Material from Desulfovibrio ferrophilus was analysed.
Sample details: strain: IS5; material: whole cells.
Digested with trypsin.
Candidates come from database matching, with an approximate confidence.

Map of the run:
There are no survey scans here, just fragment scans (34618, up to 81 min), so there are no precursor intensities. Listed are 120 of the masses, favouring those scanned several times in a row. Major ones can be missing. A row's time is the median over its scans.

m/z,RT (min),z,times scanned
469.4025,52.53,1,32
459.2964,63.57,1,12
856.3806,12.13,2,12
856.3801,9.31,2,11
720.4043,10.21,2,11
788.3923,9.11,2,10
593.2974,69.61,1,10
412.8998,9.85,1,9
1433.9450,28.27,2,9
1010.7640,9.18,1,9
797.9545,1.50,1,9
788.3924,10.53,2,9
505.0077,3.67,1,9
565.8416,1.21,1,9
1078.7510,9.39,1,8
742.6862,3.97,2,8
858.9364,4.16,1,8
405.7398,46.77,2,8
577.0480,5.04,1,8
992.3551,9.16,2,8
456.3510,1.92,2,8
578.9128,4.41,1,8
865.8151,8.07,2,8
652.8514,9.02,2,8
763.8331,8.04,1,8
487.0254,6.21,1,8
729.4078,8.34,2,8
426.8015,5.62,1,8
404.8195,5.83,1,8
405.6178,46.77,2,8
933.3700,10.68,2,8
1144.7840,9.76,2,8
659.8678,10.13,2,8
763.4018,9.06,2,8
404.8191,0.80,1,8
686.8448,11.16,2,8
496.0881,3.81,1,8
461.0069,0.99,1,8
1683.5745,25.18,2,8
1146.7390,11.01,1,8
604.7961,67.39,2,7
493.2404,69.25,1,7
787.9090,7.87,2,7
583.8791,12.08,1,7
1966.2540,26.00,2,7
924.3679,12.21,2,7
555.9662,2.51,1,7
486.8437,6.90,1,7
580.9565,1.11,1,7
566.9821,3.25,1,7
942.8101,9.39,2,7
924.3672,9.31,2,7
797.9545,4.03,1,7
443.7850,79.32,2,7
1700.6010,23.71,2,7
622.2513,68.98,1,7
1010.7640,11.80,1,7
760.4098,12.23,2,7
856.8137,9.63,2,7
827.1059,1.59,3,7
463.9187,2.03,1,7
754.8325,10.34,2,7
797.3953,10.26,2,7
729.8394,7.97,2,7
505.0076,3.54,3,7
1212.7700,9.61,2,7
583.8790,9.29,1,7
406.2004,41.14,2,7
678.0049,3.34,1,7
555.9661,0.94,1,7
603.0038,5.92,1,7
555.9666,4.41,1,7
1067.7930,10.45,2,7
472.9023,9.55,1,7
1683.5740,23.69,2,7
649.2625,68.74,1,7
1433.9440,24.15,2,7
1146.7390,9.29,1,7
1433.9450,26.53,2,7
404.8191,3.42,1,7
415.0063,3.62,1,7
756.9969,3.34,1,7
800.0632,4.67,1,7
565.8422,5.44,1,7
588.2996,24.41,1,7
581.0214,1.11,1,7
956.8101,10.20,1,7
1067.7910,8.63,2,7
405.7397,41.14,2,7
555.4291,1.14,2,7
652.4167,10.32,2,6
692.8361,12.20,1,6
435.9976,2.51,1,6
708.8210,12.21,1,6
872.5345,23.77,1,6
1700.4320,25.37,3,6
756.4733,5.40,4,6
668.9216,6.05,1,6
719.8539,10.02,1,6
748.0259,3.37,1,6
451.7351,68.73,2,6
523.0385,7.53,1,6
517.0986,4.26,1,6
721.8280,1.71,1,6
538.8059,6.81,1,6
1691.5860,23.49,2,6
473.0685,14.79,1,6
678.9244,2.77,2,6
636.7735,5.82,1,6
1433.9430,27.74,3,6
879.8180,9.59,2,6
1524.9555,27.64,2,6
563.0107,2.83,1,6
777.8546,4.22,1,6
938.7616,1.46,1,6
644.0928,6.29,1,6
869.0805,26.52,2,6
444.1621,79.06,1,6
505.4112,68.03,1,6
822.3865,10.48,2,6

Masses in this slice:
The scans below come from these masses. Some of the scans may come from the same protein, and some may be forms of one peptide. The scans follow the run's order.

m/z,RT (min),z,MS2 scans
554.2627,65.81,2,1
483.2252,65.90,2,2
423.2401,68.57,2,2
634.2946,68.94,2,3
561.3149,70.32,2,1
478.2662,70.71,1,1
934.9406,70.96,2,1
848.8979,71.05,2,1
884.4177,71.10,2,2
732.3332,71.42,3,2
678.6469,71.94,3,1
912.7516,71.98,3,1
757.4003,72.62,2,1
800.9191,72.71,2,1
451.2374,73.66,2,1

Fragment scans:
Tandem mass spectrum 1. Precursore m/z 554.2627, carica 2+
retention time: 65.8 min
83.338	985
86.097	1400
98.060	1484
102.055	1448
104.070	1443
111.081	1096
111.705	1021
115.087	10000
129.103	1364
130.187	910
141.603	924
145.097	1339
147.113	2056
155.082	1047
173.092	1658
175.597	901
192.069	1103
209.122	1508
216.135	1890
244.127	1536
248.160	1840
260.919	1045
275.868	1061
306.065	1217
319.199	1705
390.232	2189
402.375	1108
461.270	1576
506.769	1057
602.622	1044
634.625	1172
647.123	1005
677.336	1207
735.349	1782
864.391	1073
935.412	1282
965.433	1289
Explained peaks:
102.055 immonium E
115.087 a2+
129.103 y1-H2O+
145.097 AT-CO internal
147.113 y1+
155.082 AT-H2O internal
173.092 AT internal
216.135 a3+
244.127 b3+
248.160 y2+
319.199 y3+
390.232 y4+
735.349 y7+
864.391 y8+
965.433 y9+
Assignment: AATEETDAATK
P(correct): 99%
Also possible: none
Source protein: Porin (DFE_1517, A0A2Z6AYH9)

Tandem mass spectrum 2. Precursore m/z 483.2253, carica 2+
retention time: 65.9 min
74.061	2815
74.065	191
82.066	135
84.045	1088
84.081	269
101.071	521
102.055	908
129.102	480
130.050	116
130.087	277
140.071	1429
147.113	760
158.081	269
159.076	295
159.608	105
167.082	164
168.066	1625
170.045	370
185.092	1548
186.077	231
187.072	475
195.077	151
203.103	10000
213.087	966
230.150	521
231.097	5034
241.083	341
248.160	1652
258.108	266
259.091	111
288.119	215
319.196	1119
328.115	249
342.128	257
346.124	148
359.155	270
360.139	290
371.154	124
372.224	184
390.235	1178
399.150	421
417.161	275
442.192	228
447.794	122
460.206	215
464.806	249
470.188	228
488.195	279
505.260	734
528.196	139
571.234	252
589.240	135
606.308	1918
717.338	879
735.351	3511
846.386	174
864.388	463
Relative to scan 1, the neutral mass is about 142.07 Da lighter. The peaks in common include that scan's y1+, y2+, y3+, y4+, y7+ and y8+.
Explained peaks:
74.061 a1+
84.045 immonium E-H2O
84.081 immonium K-NH3
102.055 immonium E
129.102 y1-H2O+
130.087 y1-NH3+
147.113 y1+
159.076 DA-CO internal
187.072 DA internal
203.103 a2+
213.087 b2-H2O+
230.150 y2-H2O+
231.097 b2+
241.083 EE-H2O internal
248.160 y2+
258.108 DAA internal
259.091 EE internal
288.119 TDA internal
319.196 y3+
328.115 ETD-H2O internal
342.128 b3-H2O+
346.124 ETD internal
359.155 TDAA internal
360.139 b3+
372.224 y4-H2O+
390.235 y4+
417.161 ETDA internal
505.260 y5+
606.308 y6+
717.338 y7-H2O+
735.351 y7+
846.386 y8-H2O+
864.388 y8+
Assignment: TEETDAATK
P(correct): 99%
Also possible: none
Source protein: Porin (DFE_1517, A0A2Z6AYH9)

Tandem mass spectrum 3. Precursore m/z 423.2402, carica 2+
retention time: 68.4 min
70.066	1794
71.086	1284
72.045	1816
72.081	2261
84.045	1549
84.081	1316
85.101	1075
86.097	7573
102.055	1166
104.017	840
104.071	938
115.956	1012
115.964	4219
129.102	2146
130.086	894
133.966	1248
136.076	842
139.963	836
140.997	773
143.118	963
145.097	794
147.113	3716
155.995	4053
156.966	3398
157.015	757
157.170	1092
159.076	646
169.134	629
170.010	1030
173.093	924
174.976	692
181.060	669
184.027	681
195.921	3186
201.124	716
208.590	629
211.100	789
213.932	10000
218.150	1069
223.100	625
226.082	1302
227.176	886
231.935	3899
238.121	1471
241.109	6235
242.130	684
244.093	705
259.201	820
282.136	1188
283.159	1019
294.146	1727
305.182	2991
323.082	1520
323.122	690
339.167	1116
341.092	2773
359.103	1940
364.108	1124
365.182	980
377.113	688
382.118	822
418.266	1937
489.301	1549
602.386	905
Explained peaks:
84.045 immonium E-H2O
84.081 immonium K-NH3
86.097 immonium L/I
102.055 a1+
129.102 y1-H2O+
130.086 y1-NH3+
147.113 y1+
201.124 y2-NH3+
218.150 y2+
226.082 b2-H2O+
244.093 b2+
305.182 y3+
339.167 b3-H2O+
418.266 y4+
489.301 y5+
602.386 y6+
Assignment: ENLALSAK
P(correct): 99%
Also possible: none
Source protein: Porin (DFE_1517, A0A2Z6AYH9)

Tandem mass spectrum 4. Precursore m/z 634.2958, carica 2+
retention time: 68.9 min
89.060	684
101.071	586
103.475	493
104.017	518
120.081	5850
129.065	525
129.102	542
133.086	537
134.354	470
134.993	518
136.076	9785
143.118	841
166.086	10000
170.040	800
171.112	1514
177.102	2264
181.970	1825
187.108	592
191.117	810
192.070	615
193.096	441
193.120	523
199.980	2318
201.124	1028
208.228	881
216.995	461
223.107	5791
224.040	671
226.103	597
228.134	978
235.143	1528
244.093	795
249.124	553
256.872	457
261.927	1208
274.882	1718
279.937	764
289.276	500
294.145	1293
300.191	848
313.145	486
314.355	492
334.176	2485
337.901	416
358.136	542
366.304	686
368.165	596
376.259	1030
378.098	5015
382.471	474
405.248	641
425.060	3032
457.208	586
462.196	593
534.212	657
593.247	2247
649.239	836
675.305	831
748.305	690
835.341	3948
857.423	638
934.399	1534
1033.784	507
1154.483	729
Explained peaks:
136.076 immonium Y
143.118 a2+
171.112 b2+
334.176 b3+
534.212 y4+
649.239 y5+
748.305 y6+
835.341 y7+
934.399 y8+
1154.483 y10+
Assignment: LGYVSVDRDED
P(correct): 99%
Also possible: none
Source protein: Porin (DFE_1517, A0A2Z6AYH9)

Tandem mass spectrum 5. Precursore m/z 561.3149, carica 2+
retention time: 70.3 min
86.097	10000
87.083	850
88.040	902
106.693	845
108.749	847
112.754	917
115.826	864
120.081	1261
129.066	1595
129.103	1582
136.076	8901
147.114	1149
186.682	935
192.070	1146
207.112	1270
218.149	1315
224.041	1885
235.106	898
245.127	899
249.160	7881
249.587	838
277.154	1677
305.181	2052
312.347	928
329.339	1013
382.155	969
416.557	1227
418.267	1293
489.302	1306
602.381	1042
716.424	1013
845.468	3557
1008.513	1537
Compared with scan 3, this peptide measures about 276.15 Da heavier. Shared peaks include that scan's y1+, y2+, y3+, y4+, y5+ and y6+.
Explained peaks:
86.097 immonium L/I
129.103 y1-H2O+
136.076 immonium Y
147.114 y1+
218.149 y2+
249.160 a2+
277.154 b2+
305.181 y3+
418.267 y4+
489.302 y5+
602.381 y6+
716.424 y7+
845.468 y8+
Assignment: LYENLALSAK
P(correct): 99%
Also possible: none
Source protein: Porin (DFE_1517, A0A2Z6AYH9)

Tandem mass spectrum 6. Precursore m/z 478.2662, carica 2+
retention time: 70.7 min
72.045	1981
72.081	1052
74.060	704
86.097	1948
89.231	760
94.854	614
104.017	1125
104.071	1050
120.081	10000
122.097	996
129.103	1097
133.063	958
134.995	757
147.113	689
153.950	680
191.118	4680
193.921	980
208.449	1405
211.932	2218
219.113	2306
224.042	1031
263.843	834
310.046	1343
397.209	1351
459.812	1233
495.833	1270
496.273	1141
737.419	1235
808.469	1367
Explained peaks:
72.081 immonium V
86.097 immonium L/I
120.081 immonium F
129.103 y1-H2O+
147.113 y1+
191.118 a2+
219.113 b2+
397.209 y3+
496.273 y4+
737.419 y7+
Assignment: FAAGIVSYK
P(correct): 99%
Also possible: none
Source protein: Porin (DFE_1517, A0A2Z6AYH9)

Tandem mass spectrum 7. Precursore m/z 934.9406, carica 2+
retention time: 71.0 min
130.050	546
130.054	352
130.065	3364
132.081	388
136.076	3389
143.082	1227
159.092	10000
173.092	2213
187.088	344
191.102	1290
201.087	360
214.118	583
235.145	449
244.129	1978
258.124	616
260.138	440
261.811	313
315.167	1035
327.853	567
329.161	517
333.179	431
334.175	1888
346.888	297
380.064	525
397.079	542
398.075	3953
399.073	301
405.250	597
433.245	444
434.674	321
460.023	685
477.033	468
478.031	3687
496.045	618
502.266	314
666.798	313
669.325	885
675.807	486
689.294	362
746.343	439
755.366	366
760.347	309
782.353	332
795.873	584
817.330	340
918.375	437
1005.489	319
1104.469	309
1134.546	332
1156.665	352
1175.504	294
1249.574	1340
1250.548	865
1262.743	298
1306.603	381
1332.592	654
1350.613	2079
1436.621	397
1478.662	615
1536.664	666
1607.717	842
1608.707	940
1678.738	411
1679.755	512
Against scan 4, the neutral mass is about 601.29 Da heavier. The peaks in common include scan 4's b3+. Shifted by that mass: scan 4's y5+ to 1250.548 (y11+ here), y7+ to 1436.621 (y13+ here).
Explained peaks:
136.076 immonium Y
143.082 AA internal
159.092 immonium W
173.092 y2-H2O+
191.102 y2+
214.118 AAA internal
244.129 y3-H2O+
258.124 WA internal
315.167 y4-H2O+
329.161 WAA internal
333.179 y4+
334.175 b3+
405.250 a4+
433.245 b4+
502.266 b5-H2O+
666.798 b12-H2O++
675.807 b12++
760.347 b13-NH3++
795.873 b14-NH3++
1005.489 b9+
1134.546 b10+
1249.574 b11+
1250.548 y11+
1332.592 b12-H2O+
1350.613 b12+
1436.621 y13+
1607.717 b14+
1608.707 b14+ isotope
1678.738 b15+
1679.755 b15+ isotope
Assignment: LGYVSVDRDEDTWAAAT
P(correct): 99%
Also possible: none
Source protein: Porin (DFE_1517, A0A2Z6AYH9)

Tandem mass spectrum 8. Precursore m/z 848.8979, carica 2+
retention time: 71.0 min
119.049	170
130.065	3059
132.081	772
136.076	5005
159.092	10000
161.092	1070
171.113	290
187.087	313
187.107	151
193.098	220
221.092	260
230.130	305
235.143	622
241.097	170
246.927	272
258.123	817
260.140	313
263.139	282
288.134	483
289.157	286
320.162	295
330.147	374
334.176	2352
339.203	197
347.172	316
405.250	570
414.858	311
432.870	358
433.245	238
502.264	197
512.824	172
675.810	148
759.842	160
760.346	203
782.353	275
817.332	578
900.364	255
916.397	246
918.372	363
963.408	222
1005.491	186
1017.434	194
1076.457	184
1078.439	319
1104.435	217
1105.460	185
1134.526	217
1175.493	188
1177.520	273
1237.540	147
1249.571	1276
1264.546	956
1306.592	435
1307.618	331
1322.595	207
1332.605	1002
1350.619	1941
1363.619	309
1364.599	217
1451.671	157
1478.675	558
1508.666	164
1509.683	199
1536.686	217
Relative to scan 7, this peptide measures about 172.09 Da lighter. Recurring here: that scan's b3+, b4+, b9+, b10+, b11+, b12+ and b12++. Shifted by that mass: scan 7's y4+ to 161.092 (y2+ here), y11+ to 1078.439 (y9+ here), y13+ to 1264.546 (y11+ here).
Explained peaks:
136.076 immonium Y
159.092 immonium W
161.092 y2+
171.113 b2+
187.107 VS internal
193.098 GY-CO internal
221.092 GY internal
230.130 WA-CO internal
235.143 YV-CO internal
258.123 WA internal
260.140 TW-CO internal
263.139 YV internal
288.134 TW internal
320.162 GYV internal
334.176 b3+
347.172 y3+
405.250 a4+
433.245 b4+
502.264 b5-H2O+
675.810 b12++
759.842 b13-H2O++
760.346 b13-NH3++
963.408 y8+
1005.491 b9+
1078.439 y9+
1134.526 b10+
1177.520 y10+
1249.571 b11+
1264.546 y11+
1332.605 b12-H2O+
1350.619 b12+
1363.619 y12+
1508.666 y13-H2O+
1536.686 b13+
Assignment: LGYVSVDRDEDTWAA
P(correct): 99%
Also possible: none
Source protein: Porin (DFE_1517, A0A2Z6AYH9)

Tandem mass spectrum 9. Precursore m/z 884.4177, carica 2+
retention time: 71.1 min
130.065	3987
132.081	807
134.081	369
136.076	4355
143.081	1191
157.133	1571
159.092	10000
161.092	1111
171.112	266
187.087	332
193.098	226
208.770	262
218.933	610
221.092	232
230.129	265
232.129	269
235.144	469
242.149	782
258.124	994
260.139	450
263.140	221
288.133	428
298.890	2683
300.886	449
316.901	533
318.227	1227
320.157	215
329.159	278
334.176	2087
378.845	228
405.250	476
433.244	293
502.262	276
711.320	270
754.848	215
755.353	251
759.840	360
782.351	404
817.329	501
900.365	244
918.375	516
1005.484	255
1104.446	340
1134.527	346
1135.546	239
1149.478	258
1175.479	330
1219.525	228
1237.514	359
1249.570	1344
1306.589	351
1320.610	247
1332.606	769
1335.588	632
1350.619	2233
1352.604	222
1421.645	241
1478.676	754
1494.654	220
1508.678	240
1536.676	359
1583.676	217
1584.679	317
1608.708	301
Compared with scan 8, this peptide measures about 71.04 Da heavier. The peaks in common include that scan's b3+, b4+, b9+, b10+, b11+, b12+, b13+ and y2+. Moved by the same mass: scan 8's y9+ to 1149.478 (y10+ here), y11+ to 1335.588 (y12+ here).
Explained peaks:
136.076 immonium Y
143.081 y2-H2O+
159.092 immonium W
161.092 y2+
171.112 b2+
193.098 GY-CO internal
221.092 GY internal
230.129 WA-CO internal
232.129 y3+
235.144 YV-CO internal
258.124 WA internal
260.139 TW-CO internal
263.140 YV internal
288.133 TW internal
320.157 GYV internal
329.159 WAA internal
334.176 b3+
405.250 a4+
433.244 b4+
502.262 b5-H2O+
759.840 b13-H2O++
1005.484 b9+
1134.527 b10+
1149.478 y10+
1249.570 b11+
1332.606 b12-H2O+
1335.588 y12+
1350.619 b12+
1536.676 b13+
Assignment: LGYVSVDRDEDTWAAA
P(correct): 99%
Also possible: none
Source protein: Porin (DFE_1517, A0A2Z6AYH9)

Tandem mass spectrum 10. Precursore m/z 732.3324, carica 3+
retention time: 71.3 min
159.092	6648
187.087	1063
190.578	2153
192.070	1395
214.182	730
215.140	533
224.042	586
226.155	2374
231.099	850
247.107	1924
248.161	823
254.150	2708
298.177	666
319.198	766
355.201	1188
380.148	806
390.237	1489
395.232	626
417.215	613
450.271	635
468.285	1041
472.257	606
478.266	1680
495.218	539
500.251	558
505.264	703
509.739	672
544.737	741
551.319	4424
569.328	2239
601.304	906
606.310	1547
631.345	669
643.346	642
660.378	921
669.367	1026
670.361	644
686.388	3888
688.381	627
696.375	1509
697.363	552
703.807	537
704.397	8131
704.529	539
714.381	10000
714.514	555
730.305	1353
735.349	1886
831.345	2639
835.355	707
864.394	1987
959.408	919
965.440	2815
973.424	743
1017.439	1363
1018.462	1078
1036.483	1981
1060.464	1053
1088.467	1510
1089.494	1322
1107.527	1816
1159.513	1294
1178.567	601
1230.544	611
Against scan 1, the neutral mass is about 1087.46 Da heavier. Shared peaks include that scan's y2+, y3+, y4+, y7+, y8+ and y9+.
Explained peaks:
159.092 immonium W
248.161 y2+
319.198 y3+
390.237 y4+
505.264 y5+
509.739 y10-H2O++
544.737 b9++
606.310 y6+
730.305 b6+
735.349 y7+
831.345 b7+
864.394 y8+
965.440 y9+
1017.439 b8+
1018.462 y10-H2O+
1036.483 y10+
1088.467 b9+
1089.494 y11-H2O+
1107.527 y11+
1159.513 b10+
1178.567 y12+
1230.544 b11+
Assignment: VDRDEDTWAAATEETDAATK
P(correct): 99%
Also possible: none
Source protein: Porin (DFE_1517, A0A2Z6AYH9)

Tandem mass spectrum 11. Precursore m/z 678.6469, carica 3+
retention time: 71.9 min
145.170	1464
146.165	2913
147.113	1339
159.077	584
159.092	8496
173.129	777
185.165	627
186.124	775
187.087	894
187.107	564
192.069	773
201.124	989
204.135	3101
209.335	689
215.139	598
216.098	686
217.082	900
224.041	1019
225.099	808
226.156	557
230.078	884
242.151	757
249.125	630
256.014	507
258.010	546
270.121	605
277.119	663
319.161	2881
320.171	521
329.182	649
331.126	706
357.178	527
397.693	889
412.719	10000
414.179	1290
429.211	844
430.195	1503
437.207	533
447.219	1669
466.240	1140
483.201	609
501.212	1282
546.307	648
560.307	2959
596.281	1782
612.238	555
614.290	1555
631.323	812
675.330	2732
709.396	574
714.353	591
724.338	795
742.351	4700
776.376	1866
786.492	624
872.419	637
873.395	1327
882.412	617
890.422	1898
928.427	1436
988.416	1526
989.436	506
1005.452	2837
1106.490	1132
Explained peaks:
147.113 y1+
159.092 immonium W
173.129 SL-CO internal
186.124 y2-H2O+
187.107 y2-NH3+
201.124 SL internal
204.135 y2+
216.098 NT internal
217.082 TD internal
225.099 HS internal
230.078 DN internal
242.151 LQ internal
249.125 a2+
277.119 b2+
319.161 y3+
329.182 SLQ internal
331.126 TDN internal
357.178 DLQ internal
414.179 b3+
429.211 y4-H2O+
430.195 y4-NH3+
437.207 y8-NH3++
447.219 y4+
466.240 HSLQ internal
483.201 b4-H2O+
501.212 b4+
560.307 y5+
596.281 b5-H2O+
614.290 b5+
675.330 y6+
714.353 a6+
724.338 b6-H2O+
742.351 b6+
776.376 y7+
872.419 y8-H2O+
873.395 y8-NH3+
890.422 y8+
928.427 b7+
988.416 y9-NH3+
1005.452 y9+
1106.490 y10+
Assignment: FEHSLQWTDNTDLQDGK
P(correct): 99%
Also possible: none
Source protein: Porin (DFE_1517, A0A2Z6AYH9)

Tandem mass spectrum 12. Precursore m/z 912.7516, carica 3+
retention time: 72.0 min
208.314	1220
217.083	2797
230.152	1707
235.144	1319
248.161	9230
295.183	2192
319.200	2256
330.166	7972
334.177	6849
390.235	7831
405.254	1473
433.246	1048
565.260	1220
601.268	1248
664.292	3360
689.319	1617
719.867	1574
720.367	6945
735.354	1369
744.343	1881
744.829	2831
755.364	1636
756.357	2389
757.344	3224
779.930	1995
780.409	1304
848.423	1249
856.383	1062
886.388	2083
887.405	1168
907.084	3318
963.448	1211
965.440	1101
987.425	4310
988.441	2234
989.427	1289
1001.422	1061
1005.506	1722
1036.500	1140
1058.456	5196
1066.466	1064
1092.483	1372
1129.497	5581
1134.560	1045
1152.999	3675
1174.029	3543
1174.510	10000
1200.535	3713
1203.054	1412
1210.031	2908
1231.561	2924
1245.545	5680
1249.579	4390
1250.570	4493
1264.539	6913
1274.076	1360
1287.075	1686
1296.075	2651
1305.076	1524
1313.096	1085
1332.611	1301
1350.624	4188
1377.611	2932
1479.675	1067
Compared with scan 10, this peptide measures about 541.26 Da heavier. The peaks in common include scan 10's y2+, y3+ and y4+.
Explained peaks:
217.083 DT internal
230.152 y2-H2O+
248.161 y2+
319.200 y3+
334.177 b3+
390.235 y4+
405.254 a4+
433.246 b4+
565.260 y11++
744.343 y14++
757.344 y7+
886.388 y8+
907.084 p-NH3+++
987.425 y9+
1005.506 b9+
1058.456 y10+
1129.497 y11+
1134.560 b10+
1174.029 b21++
1200.535 y12+
1231.561 b11-H2O+
1249.579 b11+
1287.075 b24-NH3++
1332.611 b12-H2O+
1350.624 b12+
Assignment: LGYVSVDRDEDTWAAATEETDAATK + a sodium ion in place of a proton (+21.982 Da) (site open)
P(correct): 90%
Also possible: none
Source protein: Porin (DFE_1517, A0A2Z6AYH9)

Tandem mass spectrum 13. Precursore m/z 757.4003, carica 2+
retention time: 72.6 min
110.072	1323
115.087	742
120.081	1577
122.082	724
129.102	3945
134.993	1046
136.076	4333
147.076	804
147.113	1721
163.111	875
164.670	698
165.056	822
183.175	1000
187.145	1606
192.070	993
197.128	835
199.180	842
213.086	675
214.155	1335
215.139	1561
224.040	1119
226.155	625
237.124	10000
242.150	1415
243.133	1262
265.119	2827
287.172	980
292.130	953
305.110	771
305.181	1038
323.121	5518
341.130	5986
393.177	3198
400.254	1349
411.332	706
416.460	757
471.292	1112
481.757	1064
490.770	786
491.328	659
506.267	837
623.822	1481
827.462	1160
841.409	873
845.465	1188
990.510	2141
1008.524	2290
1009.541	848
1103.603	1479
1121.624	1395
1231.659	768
Compared with scan 5, this peptide measures about 392.17 Da heavier. The peaks in common include that scan's y1+, y3+ and y8+.
Explained peaks:
129.102 y1-H2O+
136.076 immonium Y
147.113 y1+
214.155 QL-CO internal
237.124 a2+
242.150 QL internal
265.119 b2+
287.172 y3-H2O+
292.130 YQ internal
305.181 y3+
393.177 b3+
400.254 y4-H2O+
471.292 y5-H2O+
506.267 b4+
827.462 y8-H2O+
845.465 y8+
990.510 y9-H2O+
1008.524 y9+
1103.603 y10-H2O+
1121.624 y10+
1231.659 y11-H2O+
Assignment: TYQLYENLALSAK
P(correct): 99%
Also possible: none
Source protein: Porin (DFE_1517, A0A2Z6AYH9)

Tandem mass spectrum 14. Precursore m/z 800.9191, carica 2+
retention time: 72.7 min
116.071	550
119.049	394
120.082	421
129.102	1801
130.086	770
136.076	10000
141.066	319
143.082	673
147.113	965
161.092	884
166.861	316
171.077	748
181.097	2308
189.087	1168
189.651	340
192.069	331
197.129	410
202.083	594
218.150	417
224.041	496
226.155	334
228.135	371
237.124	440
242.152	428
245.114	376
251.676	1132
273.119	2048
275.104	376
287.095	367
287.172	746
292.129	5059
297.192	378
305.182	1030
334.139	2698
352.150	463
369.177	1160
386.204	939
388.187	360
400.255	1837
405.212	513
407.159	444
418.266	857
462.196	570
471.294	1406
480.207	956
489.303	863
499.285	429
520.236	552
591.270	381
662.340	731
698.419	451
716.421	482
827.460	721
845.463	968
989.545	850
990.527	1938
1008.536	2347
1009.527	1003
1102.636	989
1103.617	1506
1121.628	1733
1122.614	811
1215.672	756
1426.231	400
Compared with scan 13, this peptide measures about 87.04 Da heavier. The peaks in common include that scan's y1+, y3+, y9+ and y10+. Shifted by that mass: scan 13's b2+ to 352.150 (b3+ here), b3+ to 480.207 (b4+ here).
Explained peaks:
129.102 y1-H2O+
130.086 y1-NH3+
136.076 immonium Y
147.113 y1+
161.092 a2+
171.077 b2-H2O+
189.087 b2+
218.150 y2+
228.135 NL internal
242.152 QL internal
287.172 y3-H2O+
292.129 YQ internal
305.182 y3+
334.139 b3-H2O+
352.150 b3+
400.255 y4-H2O+
405.212 YQL internal
407.159 YEN internal
418.266 y4+
462.196 b4-H2O+
471.294 y5-H2O+
480.207 b4+
489.303 y5+
698.419 y7-H2O+
827.460 y8-H2O+
990.527 y9-H2O+
1008.536 y9+
1103.617 y10-H2O+
1121.628 y10+
Assignment: STYQLYENLALSAK
P(correct): 99%
Also possible: none
Source protein: Porin (DFE_1517, A0A2Z6AYH9)

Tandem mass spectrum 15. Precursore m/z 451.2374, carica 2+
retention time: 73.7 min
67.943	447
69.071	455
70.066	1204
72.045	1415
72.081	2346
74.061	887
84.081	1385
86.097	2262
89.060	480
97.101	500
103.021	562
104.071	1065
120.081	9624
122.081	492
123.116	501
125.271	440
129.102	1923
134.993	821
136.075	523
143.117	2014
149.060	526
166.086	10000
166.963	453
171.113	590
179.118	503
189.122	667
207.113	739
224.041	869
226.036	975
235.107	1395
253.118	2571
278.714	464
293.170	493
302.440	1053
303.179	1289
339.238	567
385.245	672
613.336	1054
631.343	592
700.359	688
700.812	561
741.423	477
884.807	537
Explained peaks:
72.081 immonium V
74.061 immonium T
86.097 immonium L/I
120.081 immonium F
136.075 immonium Y
143.117 a2+
166.086 y1+
171.113 b2+
235.107 y2-H2O+
253.118 y2+
385.245 b4+
631.343 b6-H2O+
Assignment: AVTLTYSF
P(correct): 95%
Also possible: none
Source protein: Porin (DFE_1517, A0A2Z6AYH9)

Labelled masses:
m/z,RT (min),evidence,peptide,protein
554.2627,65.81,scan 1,AATEETDAATK,Porin (A0A2Z6AYH9)
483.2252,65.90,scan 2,TEETDAATK,Porin (A0A2Z6AYH9)
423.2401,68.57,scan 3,ENLALSAK,Porin (A0A2Z6AYH9)
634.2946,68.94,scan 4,LGYVSVDRDED,Porin (A0A2Z6AYH9)
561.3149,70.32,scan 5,LYENLALSAK,Porin (A0A2Z6AYH9)
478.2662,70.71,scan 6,FAAGIVSYK,Porin (A0A2Z6AYH9)
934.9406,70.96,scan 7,LGYVSVDRDEDTWAAAT,Porin (A0A2Z6AYH9)
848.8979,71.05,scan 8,LGYVSVDRDEDTWAA,Porin (A0A2Z6AYH9)
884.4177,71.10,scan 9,LGYVSVDRDEDTWAAA,Porin (A0A2Z6AYH9)
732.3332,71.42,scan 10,VDRDEDTWAAATEETDAATK,Porin (A0A2Z6AYH9)
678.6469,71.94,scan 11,FEHSLQWTDNTDLQDGK,Porin (A0A2Z6AYH9)
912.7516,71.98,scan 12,"LGYVSVDRDEDTWAAATEETDAATK, carrying a sodium ion in place of a proton (+21.982 Da) at an undetermined site",Porin (A0A2Z6AYH9)
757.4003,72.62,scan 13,TYQLYENLALSAK,Porin (A0A2Z6AYH9)
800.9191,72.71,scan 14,STYQLYENLALSAK,Porin (A0A2Z6AYH9)
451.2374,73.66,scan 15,AVTLTYSF,Porin (A0A2Z6AYH9)

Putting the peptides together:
- Scans 1, 2, 3, 4, 5, 6, 7, 8, 9, 10, 11, 12, 13, 14 and 15: 15 peptides of Porin (DFE_1517, A0A2Z6AYH9). These scans cover residues 31-47, 272-280, 393-431 and 433-440 of its 440 residues.